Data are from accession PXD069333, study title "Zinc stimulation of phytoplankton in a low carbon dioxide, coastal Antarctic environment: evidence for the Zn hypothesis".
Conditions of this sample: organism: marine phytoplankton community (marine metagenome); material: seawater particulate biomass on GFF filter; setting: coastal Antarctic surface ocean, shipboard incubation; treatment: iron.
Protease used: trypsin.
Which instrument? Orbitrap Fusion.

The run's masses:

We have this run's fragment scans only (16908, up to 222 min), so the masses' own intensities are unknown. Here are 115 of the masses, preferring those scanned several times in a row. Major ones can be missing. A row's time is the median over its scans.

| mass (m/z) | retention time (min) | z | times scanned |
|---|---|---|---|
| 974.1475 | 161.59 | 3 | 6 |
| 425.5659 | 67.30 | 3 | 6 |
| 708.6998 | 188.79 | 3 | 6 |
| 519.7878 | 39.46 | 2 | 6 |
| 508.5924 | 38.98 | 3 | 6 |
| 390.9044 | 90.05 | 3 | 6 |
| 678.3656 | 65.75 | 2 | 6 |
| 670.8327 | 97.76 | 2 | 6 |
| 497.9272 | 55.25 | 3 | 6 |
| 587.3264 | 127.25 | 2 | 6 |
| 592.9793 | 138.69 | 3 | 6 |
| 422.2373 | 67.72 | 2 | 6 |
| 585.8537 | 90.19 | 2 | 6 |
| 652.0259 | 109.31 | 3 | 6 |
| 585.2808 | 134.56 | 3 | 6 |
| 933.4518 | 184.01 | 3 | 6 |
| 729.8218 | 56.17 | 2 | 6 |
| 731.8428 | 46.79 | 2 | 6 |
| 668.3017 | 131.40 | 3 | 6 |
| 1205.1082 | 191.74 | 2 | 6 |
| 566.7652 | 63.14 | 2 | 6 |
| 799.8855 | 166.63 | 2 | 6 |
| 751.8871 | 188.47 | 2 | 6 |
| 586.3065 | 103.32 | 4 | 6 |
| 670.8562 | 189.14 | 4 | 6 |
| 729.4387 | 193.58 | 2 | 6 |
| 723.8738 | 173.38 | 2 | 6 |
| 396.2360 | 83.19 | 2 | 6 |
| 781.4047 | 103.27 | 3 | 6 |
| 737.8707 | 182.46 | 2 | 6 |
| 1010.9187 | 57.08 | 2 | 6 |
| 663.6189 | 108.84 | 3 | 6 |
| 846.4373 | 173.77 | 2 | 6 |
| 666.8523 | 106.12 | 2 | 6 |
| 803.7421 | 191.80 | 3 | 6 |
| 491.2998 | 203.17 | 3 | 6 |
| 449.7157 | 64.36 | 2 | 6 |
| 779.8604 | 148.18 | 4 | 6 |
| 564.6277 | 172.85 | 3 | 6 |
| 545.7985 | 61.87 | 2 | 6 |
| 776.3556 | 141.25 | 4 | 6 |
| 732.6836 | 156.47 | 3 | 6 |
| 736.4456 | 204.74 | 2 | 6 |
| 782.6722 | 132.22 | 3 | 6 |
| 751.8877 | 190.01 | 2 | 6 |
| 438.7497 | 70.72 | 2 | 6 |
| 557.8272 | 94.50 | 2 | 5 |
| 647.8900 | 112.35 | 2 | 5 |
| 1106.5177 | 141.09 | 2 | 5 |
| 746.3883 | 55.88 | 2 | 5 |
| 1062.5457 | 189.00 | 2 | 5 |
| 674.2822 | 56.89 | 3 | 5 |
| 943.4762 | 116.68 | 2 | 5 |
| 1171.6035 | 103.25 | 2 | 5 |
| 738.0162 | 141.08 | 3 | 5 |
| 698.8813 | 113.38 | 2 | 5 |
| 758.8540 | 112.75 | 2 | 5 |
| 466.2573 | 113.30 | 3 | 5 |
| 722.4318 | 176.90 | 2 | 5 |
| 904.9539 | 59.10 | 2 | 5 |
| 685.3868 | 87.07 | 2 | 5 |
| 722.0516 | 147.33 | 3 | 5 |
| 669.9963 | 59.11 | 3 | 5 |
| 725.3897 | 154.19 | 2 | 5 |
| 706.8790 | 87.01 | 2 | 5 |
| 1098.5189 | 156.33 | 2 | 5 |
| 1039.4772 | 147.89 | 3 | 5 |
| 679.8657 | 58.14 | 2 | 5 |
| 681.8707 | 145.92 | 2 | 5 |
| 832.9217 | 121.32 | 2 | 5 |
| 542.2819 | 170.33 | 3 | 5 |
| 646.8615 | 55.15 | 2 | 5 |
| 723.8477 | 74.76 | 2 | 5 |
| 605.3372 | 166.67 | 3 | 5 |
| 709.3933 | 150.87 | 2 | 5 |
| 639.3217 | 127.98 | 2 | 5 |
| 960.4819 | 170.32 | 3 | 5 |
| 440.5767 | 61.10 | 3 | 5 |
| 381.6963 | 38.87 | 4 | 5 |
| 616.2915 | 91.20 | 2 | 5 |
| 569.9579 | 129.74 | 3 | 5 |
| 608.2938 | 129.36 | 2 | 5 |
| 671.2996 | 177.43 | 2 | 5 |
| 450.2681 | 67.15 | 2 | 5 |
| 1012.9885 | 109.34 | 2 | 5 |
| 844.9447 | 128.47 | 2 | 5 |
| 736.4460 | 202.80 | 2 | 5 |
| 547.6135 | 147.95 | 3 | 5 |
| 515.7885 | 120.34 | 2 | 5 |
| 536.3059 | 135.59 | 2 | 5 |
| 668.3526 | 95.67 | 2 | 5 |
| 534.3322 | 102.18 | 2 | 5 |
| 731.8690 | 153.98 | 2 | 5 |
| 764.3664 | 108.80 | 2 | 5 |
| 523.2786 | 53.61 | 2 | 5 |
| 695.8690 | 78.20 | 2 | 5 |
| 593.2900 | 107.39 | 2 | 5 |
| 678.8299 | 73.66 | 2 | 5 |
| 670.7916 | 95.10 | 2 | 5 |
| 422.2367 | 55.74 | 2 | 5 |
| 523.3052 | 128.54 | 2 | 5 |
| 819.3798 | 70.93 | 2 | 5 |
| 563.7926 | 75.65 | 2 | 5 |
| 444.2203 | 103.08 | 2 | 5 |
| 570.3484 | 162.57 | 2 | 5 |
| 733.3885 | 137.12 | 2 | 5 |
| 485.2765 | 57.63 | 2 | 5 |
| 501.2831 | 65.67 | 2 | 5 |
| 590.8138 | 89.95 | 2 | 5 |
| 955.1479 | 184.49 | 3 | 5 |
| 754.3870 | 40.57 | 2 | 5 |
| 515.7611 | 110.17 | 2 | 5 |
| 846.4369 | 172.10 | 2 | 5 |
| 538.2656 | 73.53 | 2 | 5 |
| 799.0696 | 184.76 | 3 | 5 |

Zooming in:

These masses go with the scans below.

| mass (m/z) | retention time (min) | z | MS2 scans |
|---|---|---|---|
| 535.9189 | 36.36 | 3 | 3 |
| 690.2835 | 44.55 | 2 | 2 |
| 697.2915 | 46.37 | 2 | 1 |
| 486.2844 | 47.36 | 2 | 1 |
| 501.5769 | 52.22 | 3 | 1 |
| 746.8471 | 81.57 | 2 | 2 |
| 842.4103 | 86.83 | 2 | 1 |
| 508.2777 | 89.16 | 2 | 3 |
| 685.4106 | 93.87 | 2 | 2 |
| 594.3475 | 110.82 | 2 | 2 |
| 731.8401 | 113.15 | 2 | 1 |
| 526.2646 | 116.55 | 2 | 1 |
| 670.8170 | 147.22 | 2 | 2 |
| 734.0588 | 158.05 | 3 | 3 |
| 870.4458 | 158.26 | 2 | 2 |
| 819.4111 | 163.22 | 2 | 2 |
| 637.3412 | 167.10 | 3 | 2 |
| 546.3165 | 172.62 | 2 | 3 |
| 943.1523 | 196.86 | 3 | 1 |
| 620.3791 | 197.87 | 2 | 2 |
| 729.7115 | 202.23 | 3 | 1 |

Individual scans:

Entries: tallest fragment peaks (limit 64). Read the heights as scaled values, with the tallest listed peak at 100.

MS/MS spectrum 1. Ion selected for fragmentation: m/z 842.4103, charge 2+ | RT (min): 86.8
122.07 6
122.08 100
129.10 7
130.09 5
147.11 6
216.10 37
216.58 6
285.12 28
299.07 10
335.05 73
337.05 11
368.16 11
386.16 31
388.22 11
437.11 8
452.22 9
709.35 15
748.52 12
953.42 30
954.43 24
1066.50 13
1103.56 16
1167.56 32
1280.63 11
Explained peaks: 147.11: y1 | 452.22: y4 | 709.35: y7 | 953.42: y9 | 1066.50: y10 | 1167.56: y11 | 1280.63: y12 | 216.10: b2 | 129.10: y1-H2O | 130.09: y1-NH3 | 388.22: y4-CH4SO | 1103.56: y11-CH4SO | 285.12: b3-H2O | 386.16: b4-H2O
Shortlist:
1. TNSTLTIEDSGIGM[+15.9949]TK (prob. 0.99)

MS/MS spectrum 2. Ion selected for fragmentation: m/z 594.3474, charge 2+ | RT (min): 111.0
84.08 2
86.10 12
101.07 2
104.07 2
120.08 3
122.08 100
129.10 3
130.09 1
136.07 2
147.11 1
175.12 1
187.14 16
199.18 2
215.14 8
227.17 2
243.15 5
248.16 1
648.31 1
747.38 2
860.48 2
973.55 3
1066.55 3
Explained peaks: 147.11: y1 | 248.16: y2 | 648.31: y6 | 747.38: y7 | 860.48: y8 | 973.55: y9 | 215.14: b2 | 129.10: y1-H2O | 130.09: y1-NH3 | 187.14: a2 | 84.08: imm. K-NH3 | 86.10: imm. L/I
Shortlist:
1. TILLVEEAATK (prob. 0.99)

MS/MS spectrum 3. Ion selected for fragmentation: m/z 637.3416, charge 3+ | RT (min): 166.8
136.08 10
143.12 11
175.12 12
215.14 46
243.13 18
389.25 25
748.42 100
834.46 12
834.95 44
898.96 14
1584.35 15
Explained peaks: 175.12: y1 | 748.42: y12(2+) | 898.96: y15(2+) | 243.13: b2 | 215.14: a2 | 136.08: imm. Y
Shortlist:
1. LEGDPLM[+15.9949]IKGFYD[+14.0157]ILR (prob. 0.20)
2. LEGDPLM[+15.9949]IK[+14.0157]GFYDILR (prob. 0.15)
Localization is not certain.

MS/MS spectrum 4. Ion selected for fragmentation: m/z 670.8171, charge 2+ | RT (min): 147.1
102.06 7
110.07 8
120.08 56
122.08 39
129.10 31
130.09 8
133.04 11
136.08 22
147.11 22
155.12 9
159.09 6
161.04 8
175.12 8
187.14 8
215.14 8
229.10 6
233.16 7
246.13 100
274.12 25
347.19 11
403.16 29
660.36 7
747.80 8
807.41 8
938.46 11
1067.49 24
Explained peaks: 147.11: y1 | 347.19: y3 | 660.36: y6 | 807.41: y7 | 938.46: y8 | 1067.49: y9 | 274.12: b2 | 403.16: b3 | 129.10: y1-H2O | 130.09: y1-NH3 | 133.04: a1 | 246.13: a2 | 102.06: imm. E | 120.08: imm. F
Shortlist:
1. C[+57.0215]LEMFAEIAEK (prob. 0.99)

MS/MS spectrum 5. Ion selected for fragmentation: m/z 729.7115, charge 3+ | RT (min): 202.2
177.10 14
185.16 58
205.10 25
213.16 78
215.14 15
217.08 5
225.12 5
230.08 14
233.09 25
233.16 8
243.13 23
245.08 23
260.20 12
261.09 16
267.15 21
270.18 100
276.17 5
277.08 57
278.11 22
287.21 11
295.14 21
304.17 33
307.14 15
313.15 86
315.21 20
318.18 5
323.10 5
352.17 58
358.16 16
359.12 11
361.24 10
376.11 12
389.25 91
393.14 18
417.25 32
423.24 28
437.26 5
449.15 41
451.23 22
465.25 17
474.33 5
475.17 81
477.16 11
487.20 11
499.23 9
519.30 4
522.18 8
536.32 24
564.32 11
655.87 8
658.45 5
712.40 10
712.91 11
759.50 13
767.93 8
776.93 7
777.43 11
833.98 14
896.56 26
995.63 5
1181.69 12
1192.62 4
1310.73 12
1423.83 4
Explained peaks: 260.20: y2 | 361.24: y3 | 474.33: y4 | 658.45: y6 | 759.50: y7 | 896.56: y8 | 995.63: y9 | 1181.69: y11 | 1310.73: y12 | 655.87: y12(2+) | 1423.83: y13 | 712.40: y13(2+) | 776.93: y14(2+) | 278.11: b2 | 393.14: b3 | 522.18: b4 | 767.93: y14-H2O(2+) | 261.09: b2-NH3 | 376.11: b3-NH3 | 712.91: y13(2+) M+1 | 777.43: y14(2+) M+1
Shortlist:
1. YNDELELEDAVHTALLTLK (prob. 0.99)

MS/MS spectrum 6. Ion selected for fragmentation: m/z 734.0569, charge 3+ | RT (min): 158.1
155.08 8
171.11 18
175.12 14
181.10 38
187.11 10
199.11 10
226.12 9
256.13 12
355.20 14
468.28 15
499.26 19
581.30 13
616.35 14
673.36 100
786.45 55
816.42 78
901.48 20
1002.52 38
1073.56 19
Explained peaks: 175.12: y1 | 616.35: y5 | 673.36: y6 | 786.45: y7 | 901.48: y8 | 1002.52: y9 | 1073.56: y10 | 468.28: b5 | 816.42: b8 | 171.11: internal AV | 181.10: internal PT-H2O | 199.11: internal PT | 226.12: internal QP | 256.13: internal PSA | 355.20: internal PSAV
Shortlist:
1. IPSAVGYQPTLATDLGGLQE[+14.0157]R (prob. 0.35)

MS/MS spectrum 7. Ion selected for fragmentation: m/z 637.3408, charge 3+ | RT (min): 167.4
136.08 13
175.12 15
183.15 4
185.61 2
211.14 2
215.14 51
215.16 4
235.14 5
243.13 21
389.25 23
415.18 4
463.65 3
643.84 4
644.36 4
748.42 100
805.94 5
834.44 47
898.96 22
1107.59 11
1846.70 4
Explained peaks: 175.12: y1 | 748.42: y12(2+) | 805.94: y13(2+) | 834.44: y14(2+) | 898.96: y15(2+) | 243.13: b2 | 415.18: b4 | 215.14: a2 | 183.15: internal PL-CO | 211.14: internal PL | 136.08: imm. Y
Shortlist:
1. LEGDPLM[+15.9949]IKGFYD[+14.0157]ILR (prob. 0.20)
2. LEGDPLM[+15.9949]IK[+14.0157]GFYDILR (prob. 0.15)
Localization is not certain.

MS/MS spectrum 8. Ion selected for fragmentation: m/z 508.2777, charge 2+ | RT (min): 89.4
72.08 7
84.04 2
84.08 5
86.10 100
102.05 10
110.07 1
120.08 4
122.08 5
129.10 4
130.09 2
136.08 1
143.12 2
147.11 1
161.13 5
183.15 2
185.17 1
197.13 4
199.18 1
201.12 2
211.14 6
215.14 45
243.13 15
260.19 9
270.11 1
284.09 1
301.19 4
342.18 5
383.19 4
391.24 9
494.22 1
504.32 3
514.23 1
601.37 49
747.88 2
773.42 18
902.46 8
Explained peaks: 147.11: y1 | 260.19: y2 | 391.24: y3 | 504.32: y4 | 601.37: y5 | 301.19: y5(2+) | 773.42: y7 | 902.46: y8 | 243.13: b2 | 129.10: y1-H2O | 130.09: y1-NH3 | 494.22: b5-H2O | 215.14: a2 | 183.15: internal PL-CO | 211.14: internal PL | 270.11: internal GDP | 342.18: internal PLM | 383.19: internal GDPL | 84.04: imm. E-H2O | 84.08: imm. K-NH3 | 86.10: imm. L/I | 102.05: imm. E
Shortlist:
1. LEGDPLMIK (prob. 0.99)

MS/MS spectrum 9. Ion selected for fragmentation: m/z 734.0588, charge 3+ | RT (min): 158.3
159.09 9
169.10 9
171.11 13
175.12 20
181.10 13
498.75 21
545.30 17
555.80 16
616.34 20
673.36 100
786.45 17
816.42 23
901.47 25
Explained peaks: 175.12: y1 | 616.34: y5 | 673.36: y6 | 786.45: y7 | 901.47: y8 | 816.42: b8 | 171.11: internal AV
Shortlist:
1. IPSAVGYQPTLATDLGGLQE[+14.0157]R (prob. 0.35)

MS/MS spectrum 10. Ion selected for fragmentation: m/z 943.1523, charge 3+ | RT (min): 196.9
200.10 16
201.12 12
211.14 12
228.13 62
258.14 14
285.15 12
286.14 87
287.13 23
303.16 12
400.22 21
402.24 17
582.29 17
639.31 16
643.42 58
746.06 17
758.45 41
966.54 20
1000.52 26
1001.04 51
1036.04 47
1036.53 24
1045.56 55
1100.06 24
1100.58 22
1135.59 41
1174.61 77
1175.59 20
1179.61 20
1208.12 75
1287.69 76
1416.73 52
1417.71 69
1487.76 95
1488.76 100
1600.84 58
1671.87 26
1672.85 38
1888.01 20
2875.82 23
Explained peaks: 402.24: y3 | 643.42: y5 | 758.45: y6 | 1045.56: y9 | 1287.69: y11 | 1416.73: y12 | 1487.76: y13 | 1600.84: y14 | 1671.87: y15 | 1036.04: y19(2+) | 1135.59: y21(2+) | 286.14: b3 | 258.14: a3 | 200.10: internal AQ | 201.12: internal LS | 228.13: internal VQ | 285.15: internal VQG | 287.13: internal SAQ | 400.22: internal QALS | 1488.76: y13 M+1
Shortlist:
1. ADVQGSAQALSQAIAELETADDKLQVR (prob. 0.99)

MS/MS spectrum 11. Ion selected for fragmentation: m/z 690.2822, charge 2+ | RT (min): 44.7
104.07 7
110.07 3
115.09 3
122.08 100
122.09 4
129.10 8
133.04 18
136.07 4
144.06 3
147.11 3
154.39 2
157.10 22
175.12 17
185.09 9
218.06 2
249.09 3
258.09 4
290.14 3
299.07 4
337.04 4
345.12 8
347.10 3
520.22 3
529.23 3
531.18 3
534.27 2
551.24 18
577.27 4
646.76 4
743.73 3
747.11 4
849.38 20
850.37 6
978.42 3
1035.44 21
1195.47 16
Explained peaks: 175.12: y1 | 290.14: y2 | 577.27: y4 | 849.38: y7 | 978.42: y8 | 1035.44: y9 | 1195.47: y10 | 646.76: y11(2+) | 185.09: b2 | 345.12: b3 | 531.18: b5 | 157.10: a2 | 133.04: imm. C(cam)
Shortlist:
1. SPC[+57.0215]GEGTNTWDR (prob. 0.99)

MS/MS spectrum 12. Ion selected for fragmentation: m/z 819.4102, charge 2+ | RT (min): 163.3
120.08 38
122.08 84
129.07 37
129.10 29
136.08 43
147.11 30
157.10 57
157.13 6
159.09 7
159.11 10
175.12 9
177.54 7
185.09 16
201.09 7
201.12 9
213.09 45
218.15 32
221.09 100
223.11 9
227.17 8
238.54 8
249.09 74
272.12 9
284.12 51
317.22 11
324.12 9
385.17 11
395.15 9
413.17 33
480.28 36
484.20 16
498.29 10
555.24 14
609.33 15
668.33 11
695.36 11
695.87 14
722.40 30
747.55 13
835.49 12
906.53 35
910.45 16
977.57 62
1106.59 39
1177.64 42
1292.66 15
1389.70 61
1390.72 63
Explained peaks: 147.11: y1 | 218.15: y2 | 317.22: y3 | 480.28: y4 | 609.33: y5 | 722.40: y6 | 835.49: y7 | 906.53: y8 | 977.57: y9 | 1106.59: y10 | 1177.64: y11 | 1292.66: y12 | 1389.70: y13 | 695.36: y13(2+) | 249.09: b2 | 129.10: y1-H2O | 201.12: y2-NH3 | 185.09: b2-CH4SO | 221.09: a2 | 201.09: internal AE | 213.09: internal PD | 227.17: internal LL | 272.12: internal AEA | 284.12: internal PDA | 413.17: internal PDAE | 484.20: internal PDAEA | 555.24: internal PDAEAA | 136.08: imm. Y | 1390.72: y13 M+1
Shortlist:
1. M[+15.9949]TPDAEAALLEYVAK (prob. 0.99)

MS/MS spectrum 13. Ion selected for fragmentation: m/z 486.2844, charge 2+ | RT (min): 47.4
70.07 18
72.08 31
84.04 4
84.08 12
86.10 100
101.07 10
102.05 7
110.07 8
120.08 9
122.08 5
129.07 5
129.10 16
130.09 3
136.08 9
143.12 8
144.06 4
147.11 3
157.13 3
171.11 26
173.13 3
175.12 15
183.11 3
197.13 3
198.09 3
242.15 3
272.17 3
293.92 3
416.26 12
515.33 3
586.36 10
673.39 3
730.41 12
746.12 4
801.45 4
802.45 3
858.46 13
Explained peaks: 175.12: y1 | 416.26: y4 | 515.33: y5 | 586.36: y6 | 673.39: y7 | 730.41: y8 | 801.45: y9 | 171.11: b2 | 242.15: b3 | 143.12: a2 | 101.07: internal GA-CO | 129.07: internal GA | 72.08: imm. V | 86.10: imm. L/I
Shortlist:
1. LGAGSAVAVAR (prob. 0.99)

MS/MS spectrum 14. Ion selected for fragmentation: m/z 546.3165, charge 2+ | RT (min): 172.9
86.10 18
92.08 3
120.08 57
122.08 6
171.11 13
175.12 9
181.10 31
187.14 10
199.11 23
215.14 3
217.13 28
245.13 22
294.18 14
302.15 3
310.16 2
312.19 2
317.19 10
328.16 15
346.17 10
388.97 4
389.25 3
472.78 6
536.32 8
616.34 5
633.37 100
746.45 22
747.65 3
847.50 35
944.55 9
Explained peaks: 175.12: y1 | 389.25: y3 | 536.32: y4 | 633.37: y5 | 317.19: y5(2+) | 746.45: y6 | 847.50: y7 | 944.55: y8 | 472.78: y8(2+) | 245.13: b2 | 346.17: b3 | 616.34: y5-NH3 | 328.16: b3-H2O | 217.13: a2 | 171.11: internal PT-CO | 181.10: internal PT-H2O | 187.14: internal TL-CO | 199.11: internal PT | 215.14: internal TL | 294.18: internal PTL-H2O | 312.19: internal PTL | 86.10: imm. L/I | 120.08: imm. F
Shortlist:
1. FPTLPFTIR (prob. 0.99)

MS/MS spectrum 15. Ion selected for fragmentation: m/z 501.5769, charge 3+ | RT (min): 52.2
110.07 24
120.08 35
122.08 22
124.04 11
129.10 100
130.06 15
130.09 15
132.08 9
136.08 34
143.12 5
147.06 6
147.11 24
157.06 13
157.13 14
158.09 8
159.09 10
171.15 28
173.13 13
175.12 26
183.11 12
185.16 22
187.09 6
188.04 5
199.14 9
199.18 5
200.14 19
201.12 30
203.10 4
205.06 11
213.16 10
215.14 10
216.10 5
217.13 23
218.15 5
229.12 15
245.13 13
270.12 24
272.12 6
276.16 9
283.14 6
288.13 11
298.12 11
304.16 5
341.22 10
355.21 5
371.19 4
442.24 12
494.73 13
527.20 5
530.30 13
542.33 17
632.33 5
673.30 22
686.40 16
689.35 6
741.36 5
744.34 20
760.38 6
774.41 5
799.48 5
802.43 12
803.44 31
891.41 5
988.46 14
Explained peaks: 147.11: y1 | 218.15: y2 | 355.21: y3 | 442.24: y4 | 673.30: y6 | 744.34: y7 | 891.41: y8 | 988.46: y9 | 494.73: y9(2+) | 129.10: y1-H2O | 130.09: y1-NH3 | 200.14: y2-H2O | 201.12: y2-NH3 | 298.12: b2-H2O | 741.36: b6-H2O | 371.19: b6-H2O(2+) | 288.13: a2 | 110.07: imm. H | 120.08: imm. F | 159.09: imm. W
Shortlist:
1. EWAKPFAGC[+71.0371]SHAK (prob. 0.75)

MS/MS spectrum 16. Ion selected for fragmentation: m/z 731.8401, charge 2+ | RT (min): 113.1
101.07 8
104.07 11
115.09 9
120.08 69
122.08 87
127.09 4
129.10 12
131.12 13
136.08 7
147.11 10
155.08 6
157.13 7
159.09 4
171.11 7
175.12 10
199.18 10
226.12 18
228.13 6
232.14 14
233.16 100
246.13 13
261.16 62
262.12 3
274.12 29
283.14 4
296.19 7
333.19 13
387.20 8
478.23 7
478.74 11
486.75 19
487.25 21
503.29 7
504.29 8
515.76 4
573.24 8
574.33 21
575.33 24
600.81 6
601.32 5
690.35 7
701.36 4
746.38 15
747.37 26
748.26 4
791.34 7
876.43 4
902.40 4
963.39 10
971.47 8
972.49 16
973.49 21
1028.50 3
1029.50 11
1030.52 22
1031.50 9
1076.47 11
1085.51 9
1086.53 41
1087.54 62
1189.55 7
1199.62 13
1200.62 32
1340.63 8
Explained peaks: 147.11: y1 | 573.24: y4 | 791.34: y6 | 963.39: y8 | 1076.47: y9 | 1189.55: y10 | 274.12: b2 | 387.20: b3 | 129.10: y1-H2O | 246.13: a2 | 120.08: imm. F
Shortlist:
1. IC[+57.0215]ILGDAFHC[+57.0215]EK (prob. 0.98)

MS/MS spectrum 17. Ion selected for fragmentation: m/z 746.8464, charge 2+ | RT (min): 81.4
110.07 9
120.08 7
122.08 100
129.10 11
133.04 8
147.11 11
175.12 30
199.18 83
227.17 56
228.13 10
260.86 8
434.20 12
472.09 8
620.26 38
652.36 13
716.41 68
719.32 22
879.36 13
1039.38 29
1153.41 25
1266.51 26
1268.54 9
Explained peaks: 175.12: y1 | 434.20: y4 | 620.26: y6 | 719.32: y7 | 879.36: y8 | 1039.38: y9 | 1266.51: y11 | 227.17: b2 | 199.18: a2 | 228.13: internal IN | 133.04: imm. C(cam)
Shortlist:
1. LIINC[+57.0215]C[+57.0215]VGESGDR (prob. 0.99)

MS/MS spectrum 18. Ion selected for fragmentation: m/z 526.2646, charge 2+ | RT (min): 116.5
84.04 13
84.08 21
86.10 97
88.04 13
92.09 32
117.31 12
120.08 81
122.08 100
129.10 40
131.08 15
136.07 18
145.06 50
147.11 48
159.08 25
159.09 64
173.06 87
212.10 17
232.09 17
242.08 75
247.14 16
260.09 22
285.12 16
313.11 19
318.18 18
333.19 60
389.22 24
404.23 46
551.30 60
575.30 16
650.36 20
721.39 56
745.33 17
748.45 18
Explained peaks: 147.11: y1 | 333.19: y2 | 404.23: y3 | 551.30: y4 | 650.36: y5 | 721.39: y6 | 173.06: b2 | 260.09: b3 | 129.10: y1-H2O | 242.08: b3-H2O | 313.11: b4-H2O | 88.04: a1 | 145.06: a2 | 232.09: a3 | 131.08: internal SA-CO | 159.08: internal SA | 247.14: internal VF | 318.18: internal AVF | 389.22: internal AAVF | 84.08: imm. K-NH3 | 120.08: imm. F | 159.09: imm. W
Shortlist:
1. DGSAAVFAWK (prob. 0.99)

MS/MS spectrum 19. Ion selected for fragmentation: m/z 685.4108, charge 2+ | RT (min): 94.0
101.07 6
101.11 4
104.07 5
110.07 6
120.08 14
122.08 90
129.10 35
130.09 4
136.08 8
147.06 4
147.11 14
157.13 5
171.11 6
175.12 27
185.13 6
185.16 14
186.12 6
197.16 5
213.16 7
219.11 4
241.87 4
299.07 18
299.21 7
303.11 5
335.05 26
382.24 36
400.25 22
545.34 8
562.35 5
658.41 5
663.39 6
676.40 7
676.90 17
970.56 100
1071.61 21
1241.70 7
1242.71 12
Explained peaks: 175.12: y1 | 545.34: y5 | 970.56: y9 | 1071.61: y10 | 186.12: b2 | 299.21: b3 | 400.25: b4 | 382.24: b4-H2O | 101.11: a1 | 676.40: precursor-H2O(2+) | 676.90: precursor-NH3(2+) | 171.11: internal GL | 101.07: imm. Q
Shortlist:
1. KGLTPSQIGVTLR (prob. 0.99)

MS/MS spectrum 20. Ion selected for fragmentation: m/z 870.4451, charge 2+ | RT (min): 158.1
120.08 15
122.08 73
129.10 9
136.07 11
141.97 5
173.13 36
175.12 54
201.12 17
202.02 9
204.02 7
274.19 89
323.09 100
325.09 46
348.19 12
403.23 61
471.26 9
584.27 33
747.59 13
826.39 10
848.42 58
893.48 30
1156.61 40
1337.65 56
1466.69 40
Explained peaks: 175.12: y1 | 274.19: y2 | 403.23: y3 | 1156.61: y10 | 201.12: b2 | 348.19: b3 | 584.27: b5 | 826.39: b7 | 1337.65: b12 | 1466.69: b13 | 173.13: a2 | 120.08: imm. F
Shortlist:
1. TVFVDLEPTVVDEVR with a sodium ion in place of a proton (+21.982 Da); the site is not settled (prob. 0.90)

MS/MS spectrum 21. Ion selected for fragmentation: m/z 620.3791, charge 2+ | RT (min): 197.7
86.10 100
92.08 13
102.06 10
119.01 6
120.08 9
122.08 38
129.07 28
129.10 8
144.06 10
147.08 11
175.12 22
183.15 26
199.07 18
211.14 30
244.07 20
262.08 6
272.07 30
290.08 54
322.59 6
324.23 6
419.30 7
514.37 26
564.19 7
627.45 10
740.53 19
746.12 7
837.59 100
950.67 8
Explained peaks: 175.12: y1 | 514.37: y4 | 627.45: y5 | 740.53: y6 | 837.59: y7 | 419.30: y7(2+) | 950.67: y8 | 290.08: b2 | 272.07: b2-H2O | 102.06: a1 | 262.08: a2 | 183.15: internal LP-CO | 211.14: internal LP | 324.23: internal LPL | 86.10: imm. L/I
Shortlist:
1. EC[+57.0215]LPLIILLR (prob. 0.99)

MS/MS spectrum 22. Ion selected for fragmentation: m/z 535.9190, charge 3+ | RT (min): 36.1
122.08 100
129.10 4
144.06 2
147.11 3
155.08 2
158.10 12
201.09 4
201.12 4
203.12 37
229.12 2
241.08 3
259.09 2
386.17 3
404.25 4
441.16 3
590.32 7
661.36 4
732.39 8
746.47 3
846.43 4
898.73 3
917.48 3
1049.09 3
Explained peaks: 147.11: y1 | 404.25: y3 | 590.32: y5 | 661.36: y6 | 732.39: y7 | 846.43: y8 | 917.48: y9 | 129.10: y1-H2O | 203.12: a2 | 386.17: internal AEAN
Shortlist:
1. MVEEAEANAAADKEK (prob. 0.99)

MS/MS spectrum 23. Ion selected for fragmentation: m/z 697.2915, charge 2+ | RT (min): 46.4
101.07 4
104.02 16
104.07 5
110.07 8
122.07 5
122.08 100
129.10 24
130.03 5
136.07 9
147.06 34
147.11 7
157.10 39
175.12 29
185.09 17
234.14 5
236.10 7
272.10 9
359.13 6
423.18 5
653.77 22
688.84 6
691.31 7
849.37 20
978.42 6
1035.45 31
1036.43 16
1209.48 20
Compared with scan 11, the neutral mass is about 14.02 Da heavier. Recurring here: that scan's b2, y1, y7, y8 and y9. Moved by the same mass, divided by the ion's charge: scan 11's b3 to 359.13, y10 to 1209.48, y11(2+) to 653.77.
Explained peaks: 175.12: y1 | 691.31: y5 | 849.37: y7 | 978.42: y8 | 1035.45: y9 | 1209.48: y10 | 653.77: y11(2+) | 185.09: b2 | 359.13: b3 | 157.10: a2 | 272.10: internal PC[+71.0371]
Shortlist:
1. SPC[+71.0371]GEGTNTWDR (prob. 0.90)

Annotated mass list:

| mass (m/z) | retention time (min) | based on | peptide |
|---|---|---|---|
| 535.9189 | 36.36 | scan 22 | MVEEAEANAAADKEK |
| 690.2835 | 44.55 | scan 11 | SPC[+57.0215]GEGTNTWDR |
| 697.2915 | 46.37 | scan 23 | SPC[+71.0371]GEGTNTWDR |
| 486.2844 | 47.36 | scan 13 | LGAGSAVAVAR |
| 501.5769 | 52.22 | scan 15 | EWAKPFAGC[+71.0371]SHAK (uncertain) |
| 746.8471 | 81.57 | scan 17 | LIINC[+57.0215]C[+57.0215]VGESGDR |
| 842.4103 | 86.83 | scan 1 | TNSTLTIEDSGIGM[+15.9949]TK |
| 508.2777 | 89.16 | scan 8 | LEGDPLMIK |
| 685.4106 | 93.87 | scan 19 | KGLTPSQIGVTLR |
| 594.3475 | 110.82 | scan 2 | TILLVEEAATK |
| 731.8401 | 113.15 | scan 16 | IC[+57.0215]ILGDAFHC[+57.0215]EK |
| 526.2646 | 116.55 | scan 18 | DGSAAVFAWK |
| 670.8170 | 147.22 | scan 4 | C[+57.0215]LEMFAEIAEK |
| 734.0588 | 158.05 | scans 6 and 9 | IPSAVGYQPTLATDLGGLQE[+14.0157]R (only a guess) |
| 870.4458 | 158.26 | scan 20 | TVFVDLEPTVVDEVR + a sodium ion in place of a proton (+21.982 Da) (site open) |
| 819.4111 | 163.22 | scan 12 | M[+15.9949]TPDAEAALLEYVAK |
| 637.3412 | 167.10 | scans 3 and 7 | LEGDPLM[+15.9949]IKGFYD[+14.0157]ILR (only a guess) |
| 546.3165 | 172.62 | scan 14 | FPTLPFTIR |
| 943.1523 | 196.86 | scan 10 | ADVQGSAQALSQAIAELETADDKLQVR |
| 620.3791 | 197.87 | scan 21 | EC[+57.0215]LPLIILLR |
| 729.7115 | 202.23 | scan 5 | YNDELELEDAVHTALLTLK |